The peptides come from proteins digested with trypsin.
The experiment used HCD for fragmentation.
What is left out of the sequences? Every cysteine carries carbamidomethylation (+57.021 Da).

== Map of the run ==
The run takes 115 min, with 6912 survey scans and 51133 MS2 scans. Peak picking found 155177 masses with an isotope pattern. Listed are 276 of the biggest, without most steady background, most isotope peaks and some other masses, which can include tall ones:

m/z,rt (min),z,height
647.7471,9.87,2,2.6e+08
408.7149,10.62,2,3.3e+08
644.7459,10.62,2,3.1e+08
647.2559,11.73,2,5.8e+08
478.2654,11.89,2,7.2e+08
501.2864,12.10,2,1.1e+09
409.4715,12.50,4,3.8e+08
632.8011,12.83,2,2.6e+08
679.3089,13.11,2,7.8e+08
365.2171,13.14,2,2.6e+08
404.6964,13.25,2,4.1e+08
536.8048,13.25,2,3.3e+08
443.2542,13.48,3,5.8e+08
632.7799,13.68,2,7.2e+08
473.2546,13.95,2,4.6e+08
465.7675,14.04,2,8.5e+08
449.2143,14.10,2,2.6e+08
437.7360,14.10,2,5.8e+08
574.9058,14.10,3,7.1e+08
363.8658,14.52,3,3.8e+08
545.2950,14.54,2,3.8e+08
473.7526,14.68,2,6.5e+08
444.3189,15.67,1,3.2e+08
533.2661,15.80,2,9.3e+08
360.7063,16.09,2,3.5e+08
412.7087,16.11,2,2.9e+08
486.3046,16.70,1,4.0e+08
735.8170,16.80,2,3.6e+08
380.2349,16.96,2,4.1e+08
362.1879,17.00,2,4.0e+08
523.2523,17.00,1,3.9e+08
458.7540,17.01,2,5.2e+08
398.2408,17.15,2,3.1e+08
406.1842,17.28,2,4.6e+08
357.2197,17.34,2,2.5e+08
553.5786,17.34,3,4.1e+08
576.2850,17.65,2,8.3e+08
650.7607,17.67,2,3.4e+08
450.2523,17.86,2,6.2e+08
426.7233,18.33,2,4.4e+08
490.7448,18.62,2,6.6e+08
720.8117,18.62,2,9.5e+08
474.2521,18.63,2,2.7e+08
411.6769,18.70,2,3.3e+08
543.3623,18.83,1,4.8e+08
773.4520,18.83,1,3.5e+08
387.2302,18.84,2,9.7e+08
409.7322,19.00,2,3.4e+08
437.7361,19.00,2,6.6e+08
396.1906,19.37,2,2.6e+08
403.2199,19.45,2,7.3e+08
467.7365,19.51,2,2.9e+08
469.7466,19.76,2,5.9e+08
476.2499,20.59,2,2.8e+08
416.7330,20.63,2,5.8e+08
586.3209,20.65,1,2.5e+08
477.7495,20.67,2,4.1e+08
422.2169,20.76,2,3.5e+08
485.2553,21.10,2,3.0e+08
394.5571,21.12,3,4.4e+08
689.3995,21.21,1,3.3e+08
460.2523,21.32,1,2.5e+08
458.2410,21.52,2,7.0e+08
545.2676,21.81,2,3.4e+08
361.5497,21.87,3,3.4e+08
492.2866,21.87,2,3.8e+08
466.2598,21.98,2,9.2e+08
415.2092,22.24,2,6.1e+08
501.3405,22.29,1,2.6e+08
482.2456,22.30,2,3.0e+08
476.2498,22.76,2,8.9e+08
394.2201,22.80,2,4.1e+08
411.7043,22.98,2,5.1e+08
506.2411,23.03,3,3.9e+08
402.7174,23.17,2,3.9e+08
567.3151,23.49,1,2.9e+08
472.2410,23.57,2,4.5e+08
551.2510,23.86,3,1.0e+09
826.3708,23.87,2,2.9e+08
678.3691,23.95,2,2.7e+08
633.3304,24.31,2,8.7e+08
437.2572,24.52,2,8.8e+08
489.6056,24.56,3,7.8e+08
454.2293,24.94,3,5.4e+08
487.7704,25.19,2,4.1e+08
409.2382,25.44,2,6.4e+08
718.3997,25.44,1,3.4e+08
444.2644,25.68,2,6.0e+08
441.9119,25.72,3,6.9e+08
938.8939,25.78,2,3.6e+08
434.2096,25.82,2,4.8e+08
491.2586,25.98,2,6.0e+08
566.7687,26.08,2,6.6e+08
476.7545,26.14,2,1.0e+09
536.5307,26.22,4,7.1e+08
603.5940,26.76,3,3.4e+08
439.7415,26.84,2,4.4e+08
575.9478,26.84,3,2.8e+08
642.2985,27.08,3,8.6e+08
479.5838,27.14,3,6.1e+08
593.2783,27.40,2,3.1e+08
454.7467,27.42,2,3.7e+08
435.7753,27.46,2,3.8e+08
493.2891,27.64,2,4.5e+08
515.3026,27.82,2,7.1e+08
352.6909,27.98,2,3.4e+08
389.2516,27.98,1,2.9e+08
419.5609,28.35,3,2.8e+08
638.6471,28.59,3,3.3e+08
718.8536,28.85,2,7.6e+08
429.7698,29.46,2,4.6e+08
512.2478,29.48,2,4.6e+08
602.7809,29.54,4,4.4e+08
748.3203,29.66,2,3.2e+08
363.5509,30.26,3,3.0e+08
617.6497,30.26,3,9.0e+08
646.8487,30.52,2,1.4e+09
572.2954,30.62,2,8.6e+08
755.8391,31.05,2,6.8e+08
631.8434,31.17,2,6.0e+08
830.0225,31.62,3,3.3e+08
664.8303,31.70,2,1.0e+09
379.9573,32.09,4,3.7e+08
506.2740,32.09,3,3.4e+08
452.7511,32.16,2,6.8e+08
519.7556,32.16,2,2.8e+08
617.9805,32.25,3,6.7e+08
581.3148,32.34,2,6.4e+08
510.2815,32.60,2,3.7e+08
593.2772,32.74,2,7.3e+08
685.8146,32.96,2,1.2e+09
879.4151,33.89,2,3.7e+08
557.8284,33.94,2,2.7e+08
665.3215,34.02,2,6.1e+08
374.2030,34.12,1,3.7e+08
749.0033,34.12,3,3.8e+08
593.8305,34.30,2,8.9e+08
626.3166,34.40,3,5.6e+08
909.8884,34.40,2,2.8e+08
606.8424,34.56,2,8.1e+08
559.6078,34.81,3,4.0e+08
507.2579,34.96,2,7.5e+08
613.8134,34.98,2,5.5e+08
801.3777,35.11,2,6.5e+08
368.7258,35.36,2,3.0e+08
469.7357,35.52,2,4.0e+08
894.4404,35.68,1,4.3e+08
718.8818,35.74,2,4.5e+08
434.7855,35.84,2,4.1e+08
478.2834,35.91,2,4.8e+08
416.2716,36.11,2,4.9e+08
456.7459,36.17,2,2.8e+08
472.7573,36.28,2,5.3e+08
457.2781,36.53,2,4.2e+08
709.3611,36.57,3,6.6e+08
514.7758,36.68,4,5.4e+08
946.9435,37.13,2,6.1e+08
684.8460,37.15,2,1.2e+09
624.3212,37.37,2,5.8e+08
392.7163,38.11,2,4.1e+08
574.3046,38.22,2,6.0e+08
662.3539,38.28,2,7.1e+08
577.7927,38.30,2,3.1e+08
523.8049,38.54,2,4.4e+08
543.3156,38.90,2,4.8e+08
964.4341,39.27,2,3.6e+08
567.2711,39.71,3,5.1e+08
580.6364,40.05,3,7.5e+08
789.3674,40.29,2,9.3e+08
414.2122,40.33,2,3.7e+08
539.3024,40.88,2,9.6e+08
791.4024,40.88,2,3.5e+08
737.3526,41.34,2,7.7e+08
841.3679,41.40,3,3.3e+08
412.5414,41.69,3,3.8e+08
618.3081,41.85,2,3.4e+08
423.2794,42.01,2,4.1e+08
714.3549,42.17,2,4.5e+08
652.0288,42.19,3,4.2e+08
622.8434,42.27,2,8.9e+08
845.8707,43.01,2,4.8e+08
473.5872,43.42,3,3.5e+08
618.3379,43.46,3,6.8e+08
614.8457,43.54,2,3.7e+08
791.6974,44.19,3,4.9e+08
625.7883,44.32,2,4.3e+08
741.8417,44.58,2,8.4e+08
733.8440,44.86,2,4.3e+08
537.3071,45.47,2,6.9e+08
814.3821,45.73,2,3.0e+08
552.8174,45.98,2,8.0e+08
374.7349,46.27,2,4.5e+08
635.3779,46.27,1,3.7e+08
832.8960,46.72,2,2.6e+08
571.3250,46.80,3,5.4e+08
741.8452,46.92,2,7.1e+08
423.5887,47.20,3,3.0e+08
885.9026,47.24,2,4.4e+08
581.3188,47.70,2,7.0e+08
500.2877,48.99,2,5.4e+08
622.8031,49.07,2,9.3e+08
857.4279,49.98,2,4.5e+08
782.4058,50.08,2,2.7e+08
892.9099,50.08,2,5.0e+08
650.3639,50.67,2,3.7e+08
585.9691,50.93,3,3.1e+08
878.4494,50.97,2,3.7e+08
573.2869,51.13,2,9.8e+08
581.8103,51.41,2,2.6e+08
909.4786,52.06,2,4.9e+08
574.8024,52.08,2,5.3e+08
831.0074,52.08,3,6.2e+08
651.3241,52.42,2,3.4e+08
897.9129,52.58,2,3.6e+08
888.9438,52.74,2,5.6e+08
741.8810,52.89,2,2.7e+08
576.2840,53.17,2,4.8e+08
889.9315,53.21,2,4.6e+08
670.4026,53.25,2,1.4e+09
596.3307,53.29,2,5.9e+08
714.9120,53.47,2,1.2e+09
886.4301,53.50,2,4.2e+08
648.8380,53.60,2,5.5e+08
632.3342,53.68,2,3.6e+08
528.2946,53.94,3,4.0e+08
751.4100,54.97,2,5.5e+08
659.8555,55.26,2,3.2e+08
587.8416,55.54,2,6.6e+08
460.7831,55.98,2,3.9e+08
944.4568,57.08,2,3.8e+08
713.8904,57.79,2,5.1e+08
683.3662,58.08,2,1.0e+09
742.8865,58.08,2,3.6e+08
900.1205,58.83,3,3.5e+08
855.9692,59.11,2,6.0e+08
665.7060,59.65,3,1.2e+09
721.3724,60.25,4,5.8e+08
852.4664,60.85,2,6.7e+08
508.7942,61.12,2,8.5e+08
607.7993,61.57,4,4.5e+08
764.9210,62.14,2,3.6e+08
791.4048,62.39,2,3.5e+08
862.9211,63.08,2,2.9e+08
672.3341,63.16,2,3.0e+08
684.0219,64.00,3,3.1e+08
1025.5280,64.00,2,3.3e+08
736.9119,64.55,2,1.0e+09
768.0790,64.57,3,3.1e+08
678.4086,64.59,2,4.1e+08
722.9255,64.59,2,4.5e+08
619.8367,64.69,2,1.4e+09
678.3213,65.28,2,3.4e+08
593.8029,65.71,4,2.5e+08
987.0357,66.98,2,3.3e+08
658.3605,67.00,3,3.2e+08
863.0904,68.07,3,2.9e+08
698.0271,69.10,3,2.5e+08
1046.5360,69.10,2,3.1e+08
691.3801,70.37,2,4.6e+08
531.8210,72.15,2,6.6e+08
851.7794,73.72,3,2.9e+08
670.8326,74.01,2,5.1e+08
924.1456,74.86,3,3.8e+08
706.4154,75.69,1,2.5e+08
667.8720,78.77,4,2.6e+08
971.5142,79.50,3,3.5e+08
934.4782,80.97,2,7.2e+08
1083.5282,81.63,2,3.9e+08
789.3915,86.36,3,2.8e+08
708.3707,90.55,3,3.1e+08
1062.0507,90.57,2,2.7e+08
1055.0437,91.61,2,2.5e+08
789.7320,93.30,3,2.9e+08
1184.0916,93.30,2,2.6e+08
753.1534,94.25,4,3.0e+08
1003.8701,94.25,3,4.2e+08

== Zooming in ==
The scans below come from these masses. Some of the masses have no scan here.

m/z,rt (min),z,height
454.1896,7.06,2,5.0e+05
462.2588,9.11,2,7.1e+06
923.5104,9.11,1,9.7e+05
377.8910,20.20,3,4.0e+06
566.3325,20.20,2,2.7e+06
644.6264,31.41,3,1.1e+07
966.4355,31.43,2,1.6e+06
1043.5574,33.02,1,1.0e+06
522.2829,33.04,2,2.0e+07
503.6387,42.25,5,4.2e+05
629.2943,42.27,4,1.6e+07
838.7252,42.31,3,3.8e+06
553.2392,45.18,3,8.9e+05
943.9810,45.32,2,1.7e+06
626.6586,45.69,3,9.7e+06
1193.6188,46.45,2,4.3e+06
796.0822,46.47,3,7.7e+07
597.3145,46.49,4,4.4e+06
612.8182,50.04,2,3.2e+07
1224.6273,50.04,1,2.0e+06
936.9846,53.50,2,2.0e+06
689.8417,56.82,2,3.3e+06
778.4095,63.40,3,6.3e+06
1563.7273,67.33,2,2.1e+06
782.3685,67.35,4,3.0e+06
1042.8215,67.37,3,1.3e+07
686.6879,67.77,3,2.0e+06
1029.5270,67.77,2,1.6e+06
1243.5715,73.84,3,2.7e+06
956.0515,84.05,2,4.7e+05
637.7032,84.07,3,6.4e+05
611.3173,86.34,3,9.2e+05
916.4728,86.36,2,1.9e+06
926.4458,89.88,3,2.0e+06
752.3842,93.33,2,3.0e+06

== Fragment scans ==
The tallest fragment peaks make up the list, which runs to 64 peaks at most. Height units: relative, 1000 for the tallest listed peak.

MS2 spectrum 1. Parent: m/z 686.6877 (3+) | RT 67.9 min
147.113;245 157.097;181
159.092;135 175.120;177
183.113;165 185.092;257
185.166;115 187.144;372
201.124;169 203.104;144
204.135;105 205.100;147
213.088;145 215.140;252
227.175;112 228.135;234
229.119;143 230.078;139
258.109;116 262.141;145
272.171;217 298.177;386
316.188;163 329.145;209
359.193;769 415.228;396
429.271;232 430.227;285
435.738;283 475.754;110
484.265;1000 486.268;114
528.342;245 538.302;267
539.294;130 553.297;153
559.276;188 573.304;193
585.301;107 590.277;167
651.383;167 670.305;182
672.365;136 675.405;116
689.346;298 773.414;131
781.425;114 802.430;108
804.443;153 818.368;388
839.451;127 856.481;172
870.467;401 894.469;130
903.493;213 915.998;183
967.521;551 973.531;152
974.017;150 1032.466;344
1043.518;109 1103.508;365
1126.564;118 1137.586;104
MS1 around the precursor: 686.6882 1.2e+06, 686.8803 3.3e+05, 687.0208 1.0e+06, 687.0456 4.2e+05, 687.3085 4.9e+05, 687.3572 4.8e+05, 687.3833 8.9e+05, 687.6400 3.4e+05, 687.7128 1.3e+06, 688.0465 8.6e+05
Putative IDs:
1. TTLLVVDNVADVMQEAPDK (prob. 99%)
Fragment matches: 147.113 is y1 +K, 262.141 is y2 +D, 359.193 is y3 +P, 430.227 is y4 +A, 559.276 is y5 +E, 818.368 is y7 +MQ, 1032.466 is y9 +DV, 1103.508 is y10 +A, 203.104 is b2 +TT, 316.188 is b3 +L, 429.271 is b4 +L, 528.342 is b5 +V, 856.481 is b8 +VDN, 670.305 is y6-NH3, 185.092 is b2-H2O, 298.177 is b3-H2O, 839.451 is b8-NH3, 329.145 is internal-VDN

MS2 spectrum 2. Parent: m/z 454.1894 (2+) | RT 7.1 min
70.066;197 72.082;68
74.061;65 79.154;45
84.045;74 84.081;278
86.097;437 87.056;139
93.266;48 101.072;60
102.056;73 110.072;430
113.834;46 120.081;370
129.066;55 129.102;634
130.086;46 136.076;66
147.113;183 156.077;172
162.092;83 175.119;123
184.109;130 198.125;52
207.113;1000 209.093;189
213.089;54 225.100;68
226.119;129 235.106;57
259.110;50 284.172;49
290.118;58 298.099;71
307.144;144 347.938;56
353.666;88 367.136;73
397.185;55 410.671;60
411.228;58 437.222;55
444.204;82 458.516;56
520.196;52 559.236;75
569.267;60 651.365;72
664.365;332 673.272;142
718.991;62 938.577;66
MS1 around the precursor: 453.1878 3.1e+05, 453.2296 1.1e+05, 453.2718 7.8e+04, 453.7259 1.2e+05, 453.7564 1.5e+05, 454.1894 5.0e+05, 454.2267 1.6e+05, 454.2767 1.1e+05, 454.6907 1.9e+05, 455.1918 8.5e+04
Putative IDs:
1. SFNDHCK (prob. 99%)
Fragment matches: 147.113 is y1 +K, 307.144 is y2 +C, 444.204 is y3 +H, 559.236 is y4 +D, 673.272 is y5 +N, 410.671 is y6++ +F, 235.106 is b2 +SF, 129.102 is y1-H2O, 130.086 is y1-NH3, 290.118 is y2-NH3, 207.113 is a2, 367.136 is internal-NDH, 84.081 is imm. K-NH3, 87.056 is imm. N, 110.072 is imm. H, 120.081 is imm. F

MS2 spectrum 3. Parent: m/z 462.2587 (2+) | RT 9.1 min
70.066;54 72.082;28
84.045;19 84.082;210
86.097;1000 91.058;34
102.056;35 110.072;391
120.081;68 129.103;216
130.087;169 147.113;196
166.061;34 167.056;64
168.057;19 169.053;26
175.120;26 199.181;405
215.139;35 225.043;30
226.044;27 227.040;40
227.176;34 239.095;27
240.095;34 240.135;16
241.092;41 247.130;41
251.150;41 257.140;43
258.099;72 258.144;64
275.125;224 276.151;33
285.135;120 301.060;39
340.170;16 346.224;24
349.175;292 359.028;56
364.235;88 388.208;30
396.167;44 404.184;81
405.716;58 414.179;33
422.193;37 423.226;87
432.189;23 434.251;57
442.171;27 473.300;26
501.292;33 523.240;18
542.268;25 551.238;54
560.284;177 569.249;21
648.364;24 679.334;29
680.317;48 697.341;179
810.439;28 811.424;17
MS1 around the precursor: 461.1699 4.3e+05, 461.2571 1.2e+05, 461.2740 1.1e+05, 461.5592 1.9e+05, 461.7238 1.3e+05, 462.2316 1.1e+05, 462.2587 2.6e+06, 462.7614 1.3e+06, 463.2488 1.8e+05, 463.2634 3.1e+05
Putative IDs:
1. LHLHFEK (prob. 99%)
Fragment matches: 147.113 is y1 +K, 276.151 is y2 +E, 423.226 is y3 +F, 560.284 is y4 +H, 810.439 is y6 +HL, 405.716 is y6++, 251.150 is b2 +LH, 364.235 is b3 +L, 501.292 is b4 +H, 648.364 is b5 +F, 129.103 is y1-H2O, 130.087 is y1-NH3, 258.144 is y2-H2O, 542.268 is y4-H2O, 346.224 is b3-H2O, 473.300 is a4, 257.140 is internal-HF-CO, 285.135 is internal-HF, 388.208 is internal-HLH, 396.167 is internal-HFE-H2O, 414.179 is internal-HFE, 84.045 is imm. E-H2O, 84.082 is imm. K-NH3, 86.097 is imm. L/I, 102.056 is imm. E, 110.072 is imm. H, 120.081 is imm. F

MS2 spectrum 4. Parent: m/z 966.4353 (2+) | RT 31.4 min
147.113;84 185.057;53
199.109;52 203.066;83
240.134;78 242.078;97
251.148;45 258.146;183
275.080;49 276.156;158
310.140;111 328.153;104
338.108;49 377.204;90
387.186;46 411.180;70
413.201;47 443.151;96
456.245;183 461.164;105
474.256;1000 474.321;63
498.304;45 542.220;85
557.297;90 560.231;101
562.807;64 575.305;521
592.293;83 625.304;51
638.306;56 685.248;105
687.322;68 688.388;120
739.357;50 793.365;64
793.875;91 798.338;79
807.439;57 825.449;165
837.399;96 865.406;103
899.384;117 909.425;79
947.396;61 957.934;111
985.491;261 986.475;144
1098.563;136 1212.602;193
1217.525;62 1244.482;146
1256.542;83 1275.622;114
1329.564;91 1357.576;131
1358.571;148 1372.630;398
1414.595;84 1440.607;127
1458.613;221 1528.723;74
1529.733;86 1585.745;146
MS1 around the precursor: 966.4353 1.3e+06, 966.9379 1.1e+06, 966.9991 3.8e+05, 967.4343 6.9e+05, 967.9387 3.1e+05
Putative IDs:
1. DSGSGGVCNLCHITPTEK (prob. 99%)
Fragment matches: 147.113 is y1 +K, 276.156 is y2 +E, 377.204 is y3 +T, 474.256 is y4 +P, 575.305 is y5 +T, 688.388 is y6 +I, 825.449 is y7 +H, 1098.563 is y9 +LC, 1212.602 is y10 +N, 1372.630 is y11 +C, 1528.723 is y13 +GV, 1585.745 is y14 +G, 865.406 is y16++ +GS, 203.066 is b2 +DS, 461.164 is b6, 560.231 is b7 +V, 947.396 is b10 +CNL, 1244.482 is b12 +CH, 1357.576 is b13 +I, 1458.613 is b14 +T, 258.146 is y2-H2O, 456.245 is y4-H2O, 557.297 is y5-H2O, 807.439 is y7-H2O, 185.057 is b2-H2O, 242.078 is b3-H2O, 443.151 is b6-H2O, 542.220 is b7-H2O, 1440.607 is b14-H2O, 1329.564 is a13, 199.109 is internal-TP, 251.148 is internal-HI, 275.080 is internal-CN, 310.140 is internal-PTE-H2O, 328.153 is internal-PTE, 411.180 is internal-LCH, 1358.571 is b13 isotope, 1529.733 is y13 isotope

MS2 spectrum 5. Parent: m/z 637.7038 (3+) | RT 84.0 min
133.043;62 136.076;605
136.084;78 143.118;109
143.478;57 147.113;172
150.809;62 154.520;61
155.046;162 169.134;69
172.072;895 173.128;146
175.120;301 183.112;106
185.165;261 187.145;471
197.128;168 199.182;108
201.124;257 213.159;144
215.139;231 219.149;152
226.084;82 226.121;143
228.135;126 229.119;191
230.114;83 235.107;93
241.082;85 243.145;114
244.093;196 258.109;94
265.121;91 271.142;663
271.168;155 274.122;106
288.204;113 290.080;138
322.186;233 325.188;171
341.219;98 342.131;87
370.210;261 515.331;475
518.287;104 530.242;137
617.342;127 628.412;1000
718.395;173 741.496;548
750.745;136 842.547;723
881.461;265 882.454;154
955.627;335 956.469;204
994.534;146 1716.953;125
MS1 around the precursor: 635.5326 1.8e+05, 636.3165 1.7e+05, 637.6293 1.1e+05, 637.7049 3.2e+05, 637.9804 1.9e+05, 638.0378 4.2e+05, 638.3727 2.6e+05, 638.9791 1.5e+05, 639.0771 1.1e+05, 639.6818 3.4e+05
Putative IDs:
1. GNVVLTDQELTILNILR (prob. 99%)
Fragment matches: 175.120 is y1 +R, 288.204 is y2 +L, 515.331 is y4 +NI, 628.412 is y5 +L, 741.496 is y6 +I, 842.547 is y7 +T, 955.627 is y8 +L, 172.072 is b2 +GN, 271.142 is b3 +V, 370.210 is b4 +V, 956.469 is b9, 155.046 is b2-NH3, 243.145 is a3, 185.165 is internal-VL-CO, 187.145 is internal-LT-CO, 197.128 is internal-LT-H2O, 213.159 is internal-VL, 215.139 is internal-LT, 228.135 is internal-LN, 230.114 is internal-QE-CO, 244.093 is internal-DQ, 258.109 is internal-QE, 341.219 is internal-ILN

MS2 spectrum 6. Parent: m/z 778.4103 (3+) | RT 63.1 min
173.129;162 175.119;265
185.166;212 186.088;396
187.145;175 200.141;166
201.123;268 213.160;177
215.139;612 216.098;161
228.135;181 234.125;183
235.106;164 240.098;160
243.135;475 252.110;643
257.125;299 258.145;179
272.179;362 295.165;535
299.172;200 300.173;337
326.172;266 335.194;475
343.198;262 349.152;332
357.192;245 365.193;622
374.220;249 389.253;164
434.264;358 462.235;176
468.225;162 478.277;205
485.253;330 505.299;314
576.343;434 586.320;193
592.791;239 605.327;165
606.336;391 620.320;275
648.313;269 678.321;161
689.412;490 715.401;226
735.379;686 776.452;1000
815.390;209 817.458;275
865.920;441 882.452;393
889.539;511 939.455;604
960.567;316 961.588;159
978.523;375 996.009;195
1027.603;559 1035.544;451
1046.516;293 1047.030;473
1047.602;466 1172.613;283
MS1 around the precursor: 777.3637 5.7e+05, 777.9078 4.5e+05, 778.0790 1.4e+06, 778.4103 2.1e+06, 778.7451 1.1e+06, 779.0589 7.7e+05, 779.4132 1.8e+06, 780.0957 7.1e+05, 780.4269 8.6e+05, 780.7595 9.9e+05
Putative IDs: unidentified

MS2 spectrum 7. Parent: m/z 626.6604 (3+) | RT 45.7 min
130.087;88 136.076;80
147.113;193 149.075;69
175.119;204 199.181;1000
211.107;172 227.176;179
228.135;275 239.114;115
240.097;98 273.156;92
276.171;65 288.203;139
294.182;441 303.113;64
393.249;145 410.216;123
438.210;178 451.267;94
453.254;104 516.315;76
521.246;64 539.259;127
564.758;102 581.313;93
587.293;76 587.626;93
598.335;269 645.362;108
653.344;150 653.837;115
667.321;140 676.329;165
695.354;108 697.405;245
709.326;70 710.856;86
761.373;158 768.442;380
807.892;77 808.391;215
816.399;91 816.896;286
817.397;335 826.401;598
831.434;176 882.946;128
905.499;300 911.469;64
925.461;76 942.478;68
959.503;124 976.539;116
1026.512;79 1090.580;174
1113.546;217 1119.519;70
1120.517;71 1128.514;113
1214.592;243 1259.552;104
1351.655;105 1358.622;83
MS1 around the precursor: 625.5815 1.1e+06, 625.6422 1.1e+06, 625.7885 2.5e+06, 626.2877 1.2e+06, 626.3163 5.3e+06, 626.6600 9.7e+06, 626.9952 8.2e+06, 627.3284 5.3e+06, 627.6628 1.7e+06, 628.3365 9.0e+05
Putative IDs:
1. IIGSGVHTSTVMNGMVFK (prob. 99%)
Fragment matches: 147.113 is y1 +K, 294.182 is y2 +F, 393.249 is y3 +V, 581.313 is y5 +GM, 695.354 is y6 +N, 826.401 is y7 +M, 925.461 is y8 +V, 1026.512 is y9 +T, 1113.546 is y10 +S, 1214.592 is y11 +T, 1351.655 is y12 +H, 676.329 is y12++, 882.946 is y17++, 227.176 is b2 +II, 130.087 is y1-NH3, 276.171 is y2-H2O, 667.321 is y12-H2O++, 817.397 is y16-H2O++, 199.181 is a2, 239.114 is internal-HT, 303.113 is internal-MNG
Probably co-isolated: VQQTDSQNAHAVFYLR (3+), giving 175.119 is y1, 228.135 is b2, 288.203 is y2, 451.267 is y3, 598.335 is y4, 697.405 is y5, 768.442 is y6, 905.499 is y7, 976.539 is y8, 1090.580 is y9

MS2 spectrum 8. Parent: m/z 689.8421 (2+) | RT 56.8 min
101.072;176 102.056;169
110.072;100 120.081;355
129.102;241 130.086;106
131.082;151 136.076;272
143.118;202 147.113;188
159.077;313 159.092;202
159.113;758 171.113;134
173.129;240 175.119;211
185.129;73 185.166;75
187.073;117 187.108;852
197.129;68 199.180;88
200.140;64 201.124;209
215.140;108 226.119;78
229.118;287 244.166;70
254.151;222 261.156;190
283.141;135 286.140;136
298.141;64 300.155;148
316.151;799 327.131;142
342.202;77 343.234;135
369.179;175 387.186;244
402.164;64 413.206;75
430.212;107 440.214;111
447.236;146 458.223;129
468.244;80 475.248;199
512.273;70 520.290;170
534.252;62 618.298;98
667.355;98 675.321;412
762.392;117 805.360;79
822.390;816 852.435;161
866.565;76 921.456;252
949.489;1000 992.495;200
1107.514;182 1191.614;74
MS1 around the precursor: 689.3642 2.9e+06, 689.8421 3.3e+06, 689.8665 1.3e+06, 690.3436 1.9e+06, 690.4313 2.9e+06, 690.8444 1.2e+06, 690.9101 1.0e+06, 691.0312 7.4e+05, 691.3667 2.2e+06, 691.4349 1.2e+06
Putative IDs:
1. ASLDAVFGGNWNK (prob. 99%)
Fragment matches: 147.113 is y1 +K, 261.156 is y2 +N, 447.236 is y3 +W, 618.298 is y5 +GN, 675.321 is y6 +G, 822.390 is y7 +F, 921.456 is y8 +V, 992.495 is y9 +A, 1107.514 is y10 +D, 159.077 is b2 +AS, 387.186 is b4 +LD, 458.223 is b5 +A, 129.102 is y1-H2O, 130.086 is y1-NH3, 430.212 is y3-NH3, 805.360 is y7-NH3, 254.151 is b3-H2O, 369.179 is b4-H2O, 440.214 is b5-H2O, 131.082 is a2, 244.166 is a3, 286.140 is internal-DAV, 298.141 is internal-SLD-H2O, 300.155 is internal-LDA, 316.151 is internal-SLD, 120.081 is imm. F, 159.092 is imm. W

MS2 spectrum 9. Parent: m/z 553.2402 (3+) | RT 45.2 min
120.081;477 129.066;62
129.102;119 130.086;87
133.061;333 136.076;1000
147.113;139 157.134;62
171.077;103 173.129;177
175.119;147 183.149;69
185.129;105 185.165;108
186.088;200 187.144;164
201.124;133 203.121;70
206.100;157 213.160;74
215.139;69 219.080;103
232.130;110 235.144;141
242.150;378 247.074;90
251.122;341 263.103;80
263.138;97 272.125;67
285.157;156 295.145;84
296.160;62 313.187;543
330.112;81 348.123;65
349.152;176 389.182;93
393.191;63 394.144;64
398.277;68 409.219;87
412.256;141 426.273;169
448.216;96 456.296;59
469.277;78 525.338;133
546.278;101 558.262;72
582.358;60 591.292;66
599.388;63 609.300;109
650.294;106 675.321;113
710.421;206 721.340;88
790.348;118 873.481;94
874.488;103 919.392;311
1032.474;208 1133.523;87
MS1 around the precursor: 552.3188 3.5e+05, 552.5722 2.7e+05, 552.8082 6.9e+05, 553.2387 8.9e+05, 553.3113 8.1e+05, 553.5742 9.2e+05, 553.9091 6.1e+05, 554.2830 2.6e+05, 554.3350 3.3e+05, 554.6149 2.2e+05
Putative IDs:
1. MFDMTIEDEHYAR (prob. 99%)
Fragment matches: 175.119 is y1 +R, 409.219 is y3 +YA, 546.278 is y4 +H, 675.321 is y5 +E, 790.348 is y6 +D, 919.392 is y7 +E, 1032.474 is y8 +I, 1133.523 is y9 +T, 394.144 is b3 +MFD, 558.262 is y9-H2O++, 251.122 is a2, 330.112 is internal-DMT-H2O, 348.123 is internal-DMT, 120.081 is imm. F, 136.076 is imm. Y

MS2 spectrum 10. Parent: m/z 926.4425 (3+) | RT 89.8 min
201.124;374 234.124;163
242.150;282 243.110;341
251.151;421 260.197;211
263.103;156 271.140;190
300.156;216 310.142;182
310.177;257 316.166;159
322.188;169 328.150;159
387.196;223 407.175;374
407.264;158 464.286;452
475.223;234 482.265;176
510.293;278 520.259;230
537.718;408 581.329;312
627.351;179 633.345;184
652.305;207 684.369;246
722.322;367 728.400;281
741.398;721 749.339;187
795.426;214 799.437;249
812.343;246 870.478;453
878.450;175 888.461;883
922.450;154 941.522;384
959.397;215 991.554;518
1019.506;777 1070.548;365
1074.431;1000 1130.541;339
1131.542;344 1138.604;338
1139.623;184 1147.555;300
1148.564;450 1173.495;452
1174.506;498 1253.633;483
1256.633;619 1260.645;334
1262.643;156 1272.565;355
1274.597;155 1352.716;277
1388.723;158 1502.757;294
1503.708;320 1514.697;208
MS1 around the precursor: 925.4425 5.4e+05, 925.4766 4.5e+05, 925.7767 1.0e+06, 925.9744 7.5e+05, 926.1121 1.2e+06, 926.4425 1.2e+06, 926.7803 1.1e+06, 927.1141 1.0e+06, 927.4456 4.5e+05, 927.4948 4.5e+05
Putative IDs:
1. VFCLLGDGESAEGSVWEAAAFASIYK (prob. 90%)
Fragment matches: 310.177 is y2 +YK, 510.293 is y4 +SI, 581.329 is y5 +A, 728.400 is y6 +F, 799.437 is y7 +A, 870.478 is y8 +A, 1070.548 is y10 +EA, 1256.633 is y11 +W, 407.175 is b3 +VFC, 520.259 is b4 +L, 633.345 is b5 +L

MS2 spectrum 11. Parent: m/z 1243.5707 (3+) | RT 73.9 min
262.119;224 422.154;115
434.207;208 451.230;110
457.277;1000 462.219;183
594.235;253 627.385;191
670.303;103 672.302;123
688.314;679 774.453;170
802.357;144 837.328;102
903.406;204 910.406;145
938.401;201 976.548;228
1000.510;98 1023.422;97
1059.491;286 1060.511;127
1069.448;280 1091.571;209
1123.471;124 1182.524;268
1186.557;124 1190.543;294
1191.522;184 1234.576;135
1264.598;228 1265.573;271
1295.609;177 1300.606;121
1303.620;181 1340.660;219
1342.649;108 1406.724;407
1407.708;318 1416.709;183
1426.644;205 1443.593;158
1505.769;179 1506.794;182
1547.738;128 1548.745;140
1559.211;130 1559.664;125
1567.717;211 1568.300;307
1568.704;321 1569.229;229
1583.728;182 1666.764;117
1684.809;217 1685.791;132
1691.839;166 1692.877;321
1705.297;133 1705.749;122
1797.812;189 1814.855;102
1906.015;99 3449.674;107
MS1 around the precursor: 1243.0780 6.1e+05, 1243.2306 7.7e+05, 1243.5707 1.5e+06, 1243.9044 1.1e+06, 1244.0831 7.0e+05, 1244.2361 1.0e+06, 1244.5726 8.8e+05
Putative IDs:
1. TAFNCPSSTYAPDNHCNVWVSDIDTTFGLPNVK via the M+1 peak (prob. 90%)
Fragment matches: 457.277 is y4, 627.385 is y6 +GL, 774.453 is y7 +F, 976.548 is y9 +TT, 1091.571 is y10 +D, 1406.724 is y13 +SDI, 1505.769 is y14 +V, 1691.839 is y15 +W, 1264.598 is y22++, 1567.717 is y28++, 434.207 is b4, 594.235 is b5 +C, 1559.211 is y28-NH3++

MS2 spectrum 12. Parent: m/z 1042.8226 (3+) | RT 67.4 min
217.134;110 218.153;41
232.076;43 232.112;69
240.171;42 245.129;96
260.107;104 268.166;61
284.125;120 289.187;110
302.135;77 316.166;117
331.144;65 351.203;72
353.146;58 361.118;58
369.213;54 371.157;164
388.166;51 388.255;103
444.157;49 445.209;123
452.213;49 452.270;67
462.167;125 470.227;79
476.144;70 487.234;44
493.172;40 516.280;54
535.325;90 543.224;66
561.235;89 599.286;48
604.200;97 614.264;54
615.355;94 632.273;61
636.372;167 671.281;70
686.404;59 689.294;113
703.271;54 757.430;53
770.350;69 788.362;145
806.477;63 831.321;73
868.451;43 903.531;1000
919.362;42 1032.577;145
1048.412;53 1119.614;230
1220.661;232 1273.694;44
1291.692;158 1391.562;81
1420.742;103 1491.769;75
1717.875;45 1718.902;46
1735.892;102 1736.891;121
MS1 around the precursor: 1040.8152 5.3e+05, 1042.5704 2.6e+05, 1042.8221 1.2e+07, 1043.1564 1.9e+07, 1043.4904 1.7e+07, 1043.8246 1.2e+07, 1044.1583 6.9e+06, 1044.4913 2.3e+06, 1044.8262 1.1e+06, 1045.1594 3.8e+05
Putative IDs:
1. DSVCVAGVCAEDQPFAEATSEPGITFVAAK (prob. 99%)
Fragment matches: 218.153 is y2 +AK, 289.187 is y3 +A, 388.255 is y4 +V, 535.325 is y5 +F, 268.166 is y5++, 636.372 is y6 +T, 806.477 is y8 +GI, 903.531 is y9 +P, 452.270 is y9++, 1032.577 is y10 +E, 1119.614 is y11 +S, 1220.661 is y12 +T, 1291.692 is y13 +A, 1420.742 is y14 +E, 1491.769 is y15 +A, 1735.892 is y17 +PF, 868.451 is y17++, 302.135 is b3 +DSV, 462.167 is b4 +C, 561.235 is b5 +V, 632.273 is b6 +A, 689.294 is b7 +G, 788.362 is b8 +V, 1391.562 is b13, 1717.875 is y17-H2O, 284.125 is b3-H2O, 444.157 is b4-H2O, 543.224 is b5-H2O, 614.264 is b6-H2O, 671.281 is b7-H2O, 770.350 is b8-H2O, 217.134 is internal-PF-CO, 232.076 is internal-CA, 232.112 is internal-VC-CO, 245.129 is internal-PF, 260.107 is internal-VC, 316.166 is internal-PFA, 331.144 is internal-CVA, 361.118 is internal-CAE, 369.213 is internal-PGIT, 371.157 is internal-SEPG, 388.166 is internal-CVAG, 445.209 is internal-PFAE, 476.144 is internal-CAED, 516.280 is internal-PGITF, 615.355 is internal-PGITFV, 1736.891 is y17 isotope

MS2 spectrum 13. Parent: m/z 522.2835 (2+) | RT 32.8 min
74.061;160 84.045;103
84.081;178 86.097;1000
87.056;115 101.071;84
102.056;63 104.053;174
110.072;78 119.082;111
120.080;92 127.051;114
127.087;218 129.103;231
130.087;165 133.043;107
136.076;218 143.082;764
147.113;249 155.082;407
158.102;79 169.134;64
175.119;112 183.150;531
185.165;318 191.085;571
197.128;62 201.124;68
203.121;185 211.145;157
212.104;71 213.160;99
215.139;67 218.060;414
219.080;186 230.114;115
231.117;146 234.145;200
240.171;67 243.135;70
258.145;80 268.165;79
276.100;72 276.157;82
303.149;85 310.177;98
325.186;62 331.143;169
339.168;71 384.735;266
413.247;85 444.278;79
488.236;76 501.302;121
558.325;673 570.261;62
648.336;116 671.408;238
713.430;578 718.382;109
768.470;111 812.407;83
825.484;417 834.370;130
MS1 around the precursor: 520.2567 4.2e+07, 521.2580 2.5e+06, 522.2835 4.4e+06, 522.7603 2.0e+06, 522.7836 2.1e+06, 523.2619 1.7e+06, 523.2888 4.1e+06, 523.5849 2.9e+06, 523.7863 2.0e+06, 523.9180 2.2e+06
Putative IDs:
1. SMGPIGGPLSK (prob. 99%)
Fragment matches: 147.113 is y1 +K, 234.145 is y2 +S, 444.278 is y4 +PL, 501.302 is y5 +G, 558.325 is y6 +G, 671.408 is y7 +I, 768.470 is y8 +P, 384.735 is y8++, 825.484 is y9 +G, 413.247 is y9++, 219.080 is b2 +SM, 276.100 is b3 +G, 129.103 is y1-H2O, 130.087 is y1-NH3, 191.085 is a2, 212.104 is internal-GGP, 268.165 is internal-GPI, 325.186 is internal-GPIG, 84.081 is imm. K-NH3, 86.097 is imm. L/I, 104.053 is imm. M

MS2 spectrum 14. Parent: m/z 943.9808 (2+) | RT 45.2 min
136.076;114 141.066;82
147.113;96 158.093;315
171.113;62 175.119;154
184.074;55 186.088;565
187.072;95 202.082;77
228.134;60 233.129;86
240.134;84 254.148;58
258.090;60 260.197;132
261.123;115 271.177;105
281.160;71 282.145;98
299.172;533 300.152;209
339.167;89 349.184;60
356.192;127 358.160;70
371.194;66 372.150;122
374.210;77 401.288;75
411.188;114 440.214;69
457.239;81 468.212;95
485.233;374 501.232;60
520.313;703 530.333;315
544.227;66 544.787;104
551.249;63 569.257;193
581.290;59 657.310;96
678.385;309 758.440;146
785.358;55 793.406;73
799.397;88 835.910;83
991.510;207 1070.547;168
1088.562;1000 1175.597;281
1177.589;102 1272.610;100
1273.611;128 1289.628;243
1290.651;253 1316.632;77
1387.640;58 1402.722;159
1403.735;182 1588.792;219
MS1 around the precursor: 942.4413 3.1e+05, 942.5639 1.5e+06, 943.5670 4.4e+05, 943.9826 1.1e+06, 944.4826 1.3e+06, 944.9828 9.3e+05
Putative IDs:
1. NAIGEINSPPTDGTPYLK (prob. 99%)
Fragment matches: 147.113 is y1 +K, 260.197 is y2 +L, 520.313 is y4 +PY, 678.385 is y6 +GT, 793.406 is y7 +D, 991.510 is y9 +PT, 1088.562 is y10 +P, 544.787 is y10++, 1175.597 is y11 +S, 1289.628 is y12 +N, 1402.722 is y13 +I, 1588.792 is y15 +GE, 186.088 is b2 +NA, 299.172 is b3 +I, 356.192 is b4 +G, 485.233 is b5 +E, 799.397 is b8 +INS, 1070.547 is y10-H2O, 1272.610 is y12-NH3, 281.160 is b3-H2O, 282.145 is b3-NH3, 339.167 is b4-NH3, 468.212 is b5-NH3, 581.290 is b6-NH3, 158.093 is a2, 271.177 is a3, 457.239 is a5, 171.113 is internal-IG, 184.074 is internal-NS-H2O, 187.072 is internal-GE, 202.082 is internal-NS, 228.134 is internal-IN, 233.129 is internal-PY-CO, 261.123 is internal-PY, 371.194 is internal-AIGE, 374.210 is internal-PYL, 411.188 is internal-PPTD, 569.257 is internal-PPTDGT, 136.076 is imm. Y, 1273.611 is y12-NH3 isotope, 1403.735 is y13 isotope

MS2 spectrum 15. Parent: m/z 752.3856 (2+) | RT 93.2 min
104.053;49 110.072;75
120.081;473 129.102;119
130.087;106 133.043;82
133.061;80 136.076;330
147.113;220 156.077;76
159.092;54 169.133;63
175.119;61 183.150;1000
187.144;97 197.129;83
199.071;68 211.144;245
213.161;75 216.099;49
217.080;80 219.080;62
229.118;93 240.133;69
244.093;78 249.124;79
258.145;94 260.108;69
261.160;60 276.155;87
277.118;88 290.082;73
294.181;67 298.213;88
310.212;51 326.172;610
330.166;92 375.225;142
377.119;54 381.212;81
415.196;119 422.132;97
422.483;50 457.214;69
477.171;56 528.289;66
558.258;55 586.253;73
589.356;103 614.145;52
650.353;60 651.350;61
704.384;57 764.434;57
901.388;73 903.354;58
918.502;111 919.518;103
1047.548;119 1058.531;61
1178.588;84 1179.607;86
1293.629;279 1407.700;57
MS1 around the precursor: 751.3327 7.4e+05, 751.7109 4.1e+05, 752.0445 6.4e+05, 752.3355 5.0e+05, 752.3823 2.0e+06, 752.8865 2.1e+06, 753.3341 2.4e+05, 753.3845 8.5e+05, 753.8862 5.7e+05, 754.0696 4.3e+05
Putative IDs:
1. PIDMETIDTLVEK (prob. 99%)
Fragment matches: 147.113 is y1 +K, 276.155 is y2 +E, 375.225 is y3 +V, 589.356 is y5 +TL, 704.384 is y6 +D, 918.502 is y8 +TI, 1047.548 is y9 +E, 1178.588 is y10 +M, 1293.629 is y11 +D, 211.144 is b2 +PI, 326.172 is b3 +D, 457.214 is b4 +M, 586.253 is b5 +E, 129.102 is y1-H2O, 130.087 is y1-NH3, 258.145 is y2-H2O, 183.150 is a2, 558.258 is a5, 213.161 is internal-LV, 229.118 is internal-ID, 330.166 is internal-TID, 104.053 is imm. M

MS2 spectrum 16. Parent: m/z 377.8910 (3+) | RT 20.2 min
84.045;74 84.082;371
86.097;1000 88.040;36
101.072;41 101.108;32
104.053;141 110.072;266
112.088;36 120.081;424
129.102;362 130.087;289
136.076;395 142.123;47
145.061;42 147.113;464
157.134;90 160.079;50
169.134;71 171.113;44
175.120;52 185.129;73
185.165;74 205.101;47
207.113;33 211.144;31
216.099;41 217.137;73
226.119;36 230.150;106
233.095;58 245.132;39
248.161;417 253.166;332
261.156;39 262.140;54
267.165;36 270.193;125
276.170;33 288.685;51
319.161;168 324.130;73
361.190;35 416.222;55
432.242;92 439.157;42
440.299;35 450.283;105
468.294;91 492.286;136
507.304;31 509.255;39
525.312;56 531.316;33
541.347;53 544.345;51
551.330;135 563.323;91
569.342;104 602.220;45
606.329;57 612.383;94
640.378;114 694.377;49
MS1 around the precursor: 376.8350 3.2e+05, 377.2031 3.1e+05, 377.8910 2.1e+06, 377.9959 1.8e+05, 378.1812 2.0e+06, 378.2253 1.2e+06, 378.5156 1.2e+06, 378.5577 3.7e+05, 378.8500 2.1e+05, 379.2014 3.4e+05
Putative IDs:
1. LRPTTALMTK (prob. 99%)
Fragment matches: 147.113 is y1 +K, 248.161 is y2 +T, 492.286 is y4 +LM, 563.323 is y5 +A, 270.193 is b2 +LR, 468.294 is b4 +PT, 569.342 is b5 +T, 640.378 is b6 +A, 129.102 is y1-H2O, 130.087 is y1-NH3, 230.150 is y2-H2O, 361.190 is y3-H2O, 253.166 is b2-NH3, 175.120 is b3-H2O++, 450.283 is b4-H2O, 551.330 is b5-H2O, 276.170 is b5-H2O++, 440.299 is a4, 541.347 is a5, 612.383 is a6, 157.134 is internal-AL-CO, 185.129 is internal-AL, 205.101 is internal-MT-CO, 217.137 is internal-LM-CO, 233.095 is internal-MT, 245.132 is internal-LM, 84.082 is imm. K-NH3, 86.097 is imm. L/I, 101.108 is imm. K, 104.053 is imm. M, 112.088 is imm. R-NH3

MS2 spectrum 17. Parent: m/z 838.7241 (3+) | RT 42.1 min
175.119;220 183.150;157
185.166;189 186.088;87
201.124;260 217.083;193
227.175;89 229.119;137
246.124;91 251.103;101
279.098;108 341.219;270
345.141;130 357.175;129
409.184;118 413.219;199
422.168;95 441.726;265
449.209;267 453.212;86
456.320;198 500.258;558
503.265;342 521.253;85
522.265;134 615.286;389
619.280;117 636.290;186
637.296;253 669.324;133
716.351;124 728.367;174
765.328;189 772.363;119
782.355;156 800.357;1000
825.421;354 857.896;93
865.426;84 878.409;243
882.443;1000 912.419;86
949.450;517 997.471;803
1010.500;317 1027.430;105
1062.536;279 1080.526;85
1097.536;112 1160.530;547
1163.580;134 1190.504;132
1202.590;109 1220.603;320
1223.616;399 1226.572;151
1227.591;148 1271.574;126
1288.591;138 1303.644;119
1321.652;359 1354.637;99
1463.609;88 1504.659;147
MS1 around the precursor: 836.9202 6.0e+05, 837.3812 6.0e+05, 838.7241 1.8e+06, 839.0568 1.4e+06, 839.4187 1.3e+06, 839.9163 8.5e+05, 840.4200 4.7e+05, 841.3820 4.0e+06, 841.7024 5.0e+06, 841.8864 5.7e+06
Putative IDs:
1. SPSHLDYPISEQYDGPLDSTHR (prob. 99%)
Fragment matches: 175.119 is y1 +R, 500.258 is y4 +STH, 615.286 is y5 +D, 728.367 is y6 +L, 825.421 is y7 +P, 882.443 is y8 +G, 441.726 is y8++, 997.471 is y9 +D, 1160.530 is y10 +Y, 1288.591 is y11 +Q, 1504.659 is y13 +SE, 857.896 is y15++ +PI, 409.184 is b4, 522.265 is b5 +L, 637.296 is b6 +D, 800.357 is b7 +Y, 449.209 is b8++ +P, 1010.500 is b9 +I, 1097.536 is b10 +S, 1226.572 is b11 +E, 1354.637 is b12 +Q, 865.426 is y8-NH3, 1271.574 is y11-NH3, 636.290 is y11-NH3++, 619.280 is b6-H2O, 782.355 is b7-H2O, 772.363 is a7, 201.124 is internal-IS, 217.083 is internal-SE, 229.119 is internal-LD, 251.103 is internal-DY-CO, 279.098 is internal-DY, 345.141 is internal-SEQ, 453.212 is internal-SHLD

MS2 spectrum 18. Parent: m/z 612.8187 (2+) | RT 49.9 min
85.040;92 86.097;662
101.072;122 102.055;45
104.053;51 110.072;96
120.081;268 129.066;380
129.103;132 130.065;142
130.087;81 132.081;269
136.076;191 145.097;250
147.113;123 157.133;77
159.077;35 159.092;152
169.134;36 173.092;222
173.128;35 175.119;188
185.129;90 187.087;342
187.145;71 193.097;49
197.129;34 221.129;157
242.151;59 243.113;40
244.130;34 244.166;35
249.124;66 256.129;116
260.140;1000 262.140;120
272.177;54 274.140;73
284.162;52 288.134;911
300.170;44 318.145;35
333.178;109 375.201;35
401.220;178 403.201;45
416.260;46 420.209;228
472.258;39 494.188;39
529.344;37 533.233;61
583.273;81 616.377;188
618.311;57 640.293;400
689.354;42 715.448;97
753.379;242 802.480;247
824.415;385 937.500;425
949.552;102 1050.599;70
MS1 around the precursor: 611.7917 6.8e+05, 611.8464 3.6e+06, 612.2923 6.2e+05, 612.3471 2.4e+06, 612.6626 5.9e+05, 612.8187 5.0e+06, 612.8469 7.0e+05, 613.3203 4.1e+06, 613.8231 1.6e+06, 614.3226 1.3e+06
Putative IDs:
1. TWLAIGYSADK (prob. 99%)
Fragment matches: 147.113 is y1 +K, 262.140 is y2 +D, 333.178 is y3 +A, 420.209 is y4 +S, 583.273 is y5 +Y, 640.293 is y6 +G, 753.379 is y7 +I, 824.415 is y8 +A, 937.500 is y9 +L, 288.134 is b2 +TW, 401.220 is b3 +L, 472.258 is b4 +A, 129.103 is y1-H2O, 130.087 is y1-NH3, 244.130 is y2-H2O, 260.140 is a2, 157.133 is internal-LA-CO, 159.077 is internal-SA, 185.129 is internal-LA, 242.151 is internal-AIG, 272.177 is internal-WL-CO, 300.170 is internal-WL, 86.097 is imm. L/I, 136.076 is imm. Y, 159.092 is imm. W
Probably co-isolated: TATFSVSILQR (2+), giving 173.092 is b2, 175.119 is y1, 274.140 is b3, 416.260 is y3, 529.344 is y4, 616.377 is y5, 715.448 is y6, 802.480 is y7, 949.552 is y8, 1050.599 is y9

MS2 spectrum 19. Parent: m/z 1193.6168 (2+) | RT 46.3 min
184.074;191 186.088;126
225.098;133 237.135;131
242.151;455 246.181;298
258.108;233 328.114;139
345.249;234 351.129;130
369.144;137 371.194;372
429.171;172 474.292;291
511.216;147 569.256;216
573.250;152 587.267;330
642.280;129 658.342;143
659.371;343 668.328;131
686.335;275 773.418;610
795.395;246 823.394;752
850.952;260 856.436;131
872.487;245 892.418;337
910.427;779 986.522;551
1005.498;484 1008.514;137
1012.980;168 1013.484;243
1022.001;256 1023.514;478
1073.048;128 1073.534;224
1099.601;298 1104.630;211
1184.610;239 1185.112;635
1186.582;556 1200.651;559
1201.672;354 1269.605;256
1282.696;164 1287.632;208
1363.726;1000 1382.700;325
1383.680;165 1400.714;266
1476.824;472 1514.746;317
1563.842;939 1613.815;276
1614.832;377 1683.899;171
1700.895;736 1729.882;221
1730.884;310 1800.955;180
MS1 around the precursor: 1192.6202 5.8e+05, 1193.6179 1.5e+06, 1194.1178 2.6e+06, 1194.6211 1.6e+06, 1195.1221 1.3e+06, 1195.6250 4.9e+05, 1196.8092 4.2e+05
Putative IDs:
1. LQESEVHSIYTLNVNGQEVVK (prob. 99%)
Fragment matches: 246.181 is y2 +VK, 345.249 is y3 +V, 474.292 is y4 +E, 659.371 is y6 +GQ, 773.418 is y7 +N, 872.487 is y8 +V, 986.522 is y9 +N, 1099.601 is y10 +L, 1200.651 is y11 +T, 1363.726 is y12 +Y, 1476.824 is y13 +I, 1563.842 is y14 +S, 1700.895 is y15 +H, 850.952 is y15++, 1008.514 is y18++ +SEV, 1073.048 is y19++ +E, 242.151 is b2 +LQ, 371.194 is b3 +E, 587.267 is b5 +SE, 686.335 is b6 +V, 823.394 is b7 +H, 910.427 is b8 +S, 1023.514 is b9 +I, 1186.582 is b10 +Y, 1287.632 is b11 +T, 1400.714 is b12 +L, 1514.746 is b13 +N, 1613.815 is b14 +V, 569.256 is b5-H2O, 668.328 is b6-H2O, 892.418 is b8-H2O, 1005.498 is b9-H2O, 1269.605 is b11-H2O, 1382.700 is b12-H2O, 1383.680 is b12-NH3, 1012.980 is b18-NH3++, 658.342 is a6, 795.395 is a7, 1184.610 is prec-H2O++, 1185.112 is prec-NH3++, 186.088 is internal-GQ, 225.098 is internal-HS, 237.135 is internal-VH, 258.108 is internal-QE, 429.171 is internal-NGQE, 1013.484 is b18-NH3++ isotope

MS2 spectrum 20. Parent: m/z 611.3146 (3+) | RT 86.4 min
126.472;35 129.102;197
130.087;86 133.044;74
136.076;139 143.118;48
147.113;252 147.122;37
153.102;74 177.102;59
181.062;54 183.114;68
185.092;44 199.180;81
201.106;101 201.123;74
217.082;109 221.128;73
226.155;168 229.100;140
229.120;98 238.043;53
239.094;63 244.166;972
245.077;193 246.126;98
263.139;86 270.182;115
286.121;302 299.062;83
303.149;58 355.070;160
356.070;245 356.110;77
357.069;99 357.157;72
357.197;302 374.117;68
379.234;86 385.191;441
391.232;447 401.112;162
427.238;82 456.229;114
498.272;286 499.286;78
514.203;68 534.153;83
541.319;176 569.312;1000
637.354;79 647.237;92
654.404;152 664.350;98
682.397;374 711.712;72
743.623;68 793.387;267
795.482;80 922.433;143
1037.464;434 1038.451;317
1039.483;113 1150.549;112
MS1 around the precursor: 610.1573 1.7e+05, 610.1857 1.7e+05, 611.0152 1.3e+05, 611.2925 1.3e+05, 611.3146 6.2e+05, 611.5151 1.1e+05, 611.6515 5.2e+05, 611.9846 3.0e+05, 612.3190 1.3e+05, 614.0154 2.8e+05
Putative IDs:
1. PMGVLALLDEECLFPK (prob. 99%)
Fragment matches: 147.113 is y1 +K, 244.166 is y2 +P, 391.232 is y3 +F, 664.350 is y5 +CL, 793.387 is y6 +E, 922.433 is y7 +E, 1037.464 is y8 +D, 1150.549 is y9 +L, 229.100 is b2 +PM, 286.121 is b3 +G, 385.191 is b4 +V, 498.272 is b5 +L, 569.312 is b6 +A, 682.397 is b7 +L, 795.482 is b8 +L, 129.102 is y1-H2O, 130.087 is y1-NH3, 226.155 is y2-H2O, 201.106 is a2, 357.197 is a4, 541.319 is a6, 654.404 is a7, 201.123 is internal-LD-CO, 217.082 is internal-DE-CO, 229.120 is internal-LD, 245.077 is internal-DE, 270.182 is internal-GVL, 356.110 is internal-DEE-H2O, 374.117 is internal-DEE, 534.153 is internal-DEEC, 133.044 is imm. C(cam)

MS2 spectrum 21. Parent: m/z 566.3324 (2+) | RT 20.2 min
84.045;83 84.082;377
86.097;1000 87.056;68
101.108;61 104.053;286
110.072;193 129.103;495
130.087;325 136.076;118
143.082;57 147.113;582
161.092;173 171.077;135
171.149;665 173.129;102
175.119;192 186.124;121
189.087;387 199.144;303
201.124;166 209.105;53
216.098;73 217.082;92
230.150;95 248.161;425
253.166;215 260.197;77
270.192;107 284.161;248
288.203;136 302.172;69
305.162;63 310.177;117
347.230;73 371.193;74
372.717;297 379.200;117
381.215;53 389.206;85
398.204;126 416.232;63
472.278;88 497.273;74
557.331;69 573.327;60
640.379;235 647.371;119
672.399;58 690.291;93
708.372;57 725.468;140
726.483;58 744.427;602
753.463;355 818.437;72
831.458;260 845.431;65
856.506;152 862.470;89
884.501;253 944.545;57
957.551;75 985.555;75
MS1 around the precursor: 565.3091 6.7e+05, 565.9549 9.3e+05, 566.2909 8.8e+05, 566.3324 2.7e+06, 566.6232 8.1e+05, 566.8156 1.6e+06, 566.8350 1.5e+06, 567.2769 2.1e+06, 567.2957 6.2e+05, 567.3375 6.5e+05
Same neutral mass as scan 16, in a different charge state and at about the same time. The peaks in common include that scan's b2, b6, y1 and y2.
Putative IDs:
1. LRPTTALMTK (prob. 99%)
Fragment matches: 147.113 is y1 +K, 248.161 is y2 +T, 379.200 is y3 +M, 862.470 is y8, 270.192 is b2 +LR, 640.379 is b6, 753.463 is b7 +L, 884.501 is b8 +M, 985.555 is b9 +T, 129.103 is y1-H2O, 130.087 is y1-NH3, 230.150 is y2-H2O, 253.166 is b2-NH3, 725.468 is a7, 856.506 is a8, 957.551 is a9, 557.331 is prec-H2O++, 371.193 is internal-PTTA, 84.082 is imm. K-NH3, 86.097 is imm. L/I, 101.108 is imm. K, 104.053 is imm. M
Probably co-isolated: TSLSPGSGVVTK (2+), giving 189.087 is b2, 302.172 is b3, 347.230 is y3, 389.206 is b4, 647.371 is y7, 744.427 is y8, 831.458 is y9, 944.545 is y10

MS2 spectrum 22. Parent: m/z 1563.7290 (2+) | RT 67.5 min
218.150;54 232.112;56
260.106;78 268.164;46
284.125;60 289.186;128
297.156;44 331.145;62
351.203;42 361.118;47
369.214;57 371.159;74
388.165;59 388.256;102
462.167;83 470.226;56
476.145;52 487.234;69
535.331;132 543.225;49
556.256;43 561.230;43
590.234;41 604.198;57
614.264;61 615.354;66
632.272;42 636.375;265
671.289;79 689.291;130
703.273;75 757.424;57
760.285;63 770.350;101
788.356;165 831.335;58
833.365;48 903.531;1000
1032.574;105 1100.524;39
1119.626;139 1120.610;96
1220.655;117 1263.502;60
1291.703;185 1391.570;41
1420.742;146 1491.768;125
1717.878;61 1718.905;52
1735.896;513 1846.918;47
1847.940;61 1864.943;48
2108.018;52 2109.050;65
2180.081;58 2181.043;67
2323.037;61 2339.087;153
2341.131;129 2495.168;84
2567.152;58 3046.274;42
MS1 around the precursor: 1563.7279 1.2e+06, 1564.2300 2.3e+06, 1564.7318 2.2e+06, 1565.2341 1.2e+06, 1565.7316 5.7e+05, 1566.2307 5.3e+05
Same neutral mass as scan 12, in a different charge state and at about the same time. The peaks in common include that scan's y6, y9, y10, y12, y13, y14, y15 and y17.
Putative IDs:
1. DSVCVAGVCAEDQPFAEATSEPGITFVAAK (prob. 99%)
Fragment matches: 218.150 is y2 +AK, 289.186 is y3 +A, 388.256 is y4 +V, 535.331 is y5 +F, 636.375 is y6 +T, 903.531 is y9 +PGI, 1032.574 is y10 +E, 1220.655 is y12 +TS, 1291.703 is y13 +A, 1420.742 is y14 +E, 1491.768 is y15 +A, 1735.896 is y17 +PF, 2108.018 is y20 +EDQ, 2339.087 is y22 +CA, 2495.168 is y24 +GV, 462.167 is b4, 561.230 is b5 +V, 632.272 is b6 +A, 689.291 is b7 +G, 788.356 is b8 +V, 1263.502 is b12, 1391.570 is b13 +Q, 1717.878 is y17-H2O, 1846.918 is y18-NH3, 284.125 is b3-H2O, 543.225 is b5-H2O, 614.264 is b6-H2O, 671.289 is b7-H2O, 770.350 is b8-H2O, 232.112 is internal-VC-CO, 260.106 is internal-VC, 268.164 is internal-PGI, 331.145 is internal-CVA, 361.118 is internal-CAE, 369.214 is internal-PGIT, 371.159 is internal-SEPG, 388.165 is internal-CVAG, 476.145 is internal-CAED, 615.354 is internal-PGITFV

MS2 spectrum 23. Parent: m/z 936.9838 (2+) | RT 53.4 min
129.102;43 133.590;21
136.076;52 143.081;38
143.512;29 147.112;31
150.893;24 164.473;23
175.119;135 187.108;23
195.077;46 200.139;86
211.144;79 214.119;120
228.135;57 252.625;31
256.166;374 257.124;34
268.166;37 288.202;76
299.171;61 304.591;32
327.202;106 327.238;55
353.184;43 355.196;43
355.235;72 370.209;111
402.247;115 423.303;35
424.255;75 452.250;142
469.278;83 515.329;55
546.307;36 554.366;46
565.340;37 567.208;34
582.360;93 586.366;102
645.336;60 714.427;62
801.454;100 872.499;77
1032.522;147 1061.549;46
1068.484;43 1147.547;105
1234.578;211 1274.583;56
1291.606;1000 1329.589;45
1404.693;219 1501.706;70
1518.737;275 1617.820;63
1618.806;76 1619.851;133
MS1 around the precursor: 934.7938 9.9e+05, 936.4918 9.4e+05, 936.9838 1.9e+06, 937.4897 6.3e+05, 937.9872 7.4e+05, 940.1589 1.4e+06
Putative IDs:
1. AAIVNIGSDCASQALNLR (prob. 99%)
Fragment matches: 175.119 is y1 +R, 288.202 is y2 +L, 402.247 is y3 +N, 515.329 is y4 +L, 586.366 is y5 +A, 714.427 is y6 +Q, 801.454 is y7 +S, 872.499 is y8 +A, 1032.522 is y9 +C, 1147.547 is y10 +D, 1234.578 is y11 +S, 1291.606 is y12 +G, 1404.693 is y13 +I, 1518.737 is y14 +N, 1617.820 is y15 +V, 143.081 is b2 +AA, 256.166 is b3 +I, 355.235 is b4 +V, 469.278 is b5 +N, 582.360 is b6 +I, 1274.583 is y12-NH3, 1501.706 is y14-NH3, 452.250 is b5-NH3, 565.340 is b6-NH3, 327.238 is a4, 554.366 is a6, 200.139 is internal-NI-CO, 214.119 is internal-VN, 228.135 is internal-NI, 299.171 is internal-ALN, 327.202 is internal-IVN

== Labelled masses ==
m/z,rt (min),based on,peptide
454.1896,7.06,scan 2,SFNDHCK
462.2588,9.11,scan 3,LHLHFEK
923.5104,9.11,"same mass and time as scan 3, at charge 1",LHLHFEK
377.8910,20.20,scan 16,LRPTTALMTK
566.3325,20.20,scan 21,LRPTTALMTK
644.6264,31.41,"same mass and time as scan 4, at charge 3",DSGSGGVCNLCHITPTEK
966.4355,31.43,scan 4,DSGSGGVCNLCHITPTEK
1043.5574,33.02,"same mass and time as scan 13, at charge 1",SMGPIGGPLSK
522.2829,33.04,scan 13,SMGPIGGPLSK
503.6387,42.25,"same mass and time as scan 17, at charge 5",SPSHLDYPISEQYDGPLDSTHR
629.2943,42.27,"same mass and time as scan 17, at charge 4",SPSHLDYPISEQYDGPLDSTHR
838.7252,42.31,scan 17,SPSHLDYPISEQYDGPLDSTHR
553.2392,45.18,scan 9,MFDMTIEDEHYAR
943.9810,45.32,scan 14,NAIGEINSPPTDGTPYLK
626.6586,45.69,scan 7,IIGSGVHTSTVMNGMVFK
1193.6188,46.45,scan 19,LQESEVHSIYTLNVNGQEVVK
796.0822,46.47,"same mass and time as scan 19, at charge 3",LQESEVHSIYTLNVNGQEVVK
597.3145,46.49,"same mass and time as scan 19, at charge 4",LQESEVHSIYTLNVNGQEVVK
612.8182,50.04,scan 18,TWLAIGYSADK
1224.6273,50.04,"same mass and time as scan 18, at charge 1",TWLAIGYSADK
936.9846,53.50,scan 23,AAIVNIGSDCASQALNLR
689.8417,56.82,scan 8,ASLDAVFGGNWNK
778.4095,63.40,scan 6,unlabelled
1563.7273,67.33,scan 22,DSVCVAGVCAEDQPFAEATSEPGITFVAAK
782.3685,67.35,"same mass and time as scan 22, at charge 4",DSVCVAGVCAEDQPFAEATSEPGITFVAAK
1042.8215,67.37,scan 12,DSVCVAGVCAEDQPFAEATSEPGITFVAAK
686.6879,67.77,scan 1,TTLLVVDNVADVMQEAPDK
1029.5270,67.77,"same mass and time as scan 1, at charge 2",TTLLVVDNVADVMQEAPDK
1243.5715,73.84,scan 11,TAFNCPSSTYAPDNHCNVWVSDIDTTFGLPNVK via the M+1 peak
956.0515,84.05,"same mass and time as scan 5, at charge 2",GNVVLTDQELTILNILR
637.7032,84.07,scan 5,GNVVLTDQELTILNILR
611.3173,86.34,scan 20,PMGVLALLDEECLFPK
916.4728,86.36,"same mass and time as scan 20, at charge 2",PMGVLALLDEECLFPK
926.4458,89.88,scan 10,VFCLLGDGESAEGSVWEAAAFASIYK
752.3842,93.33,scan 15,PIDMETIDTLVEK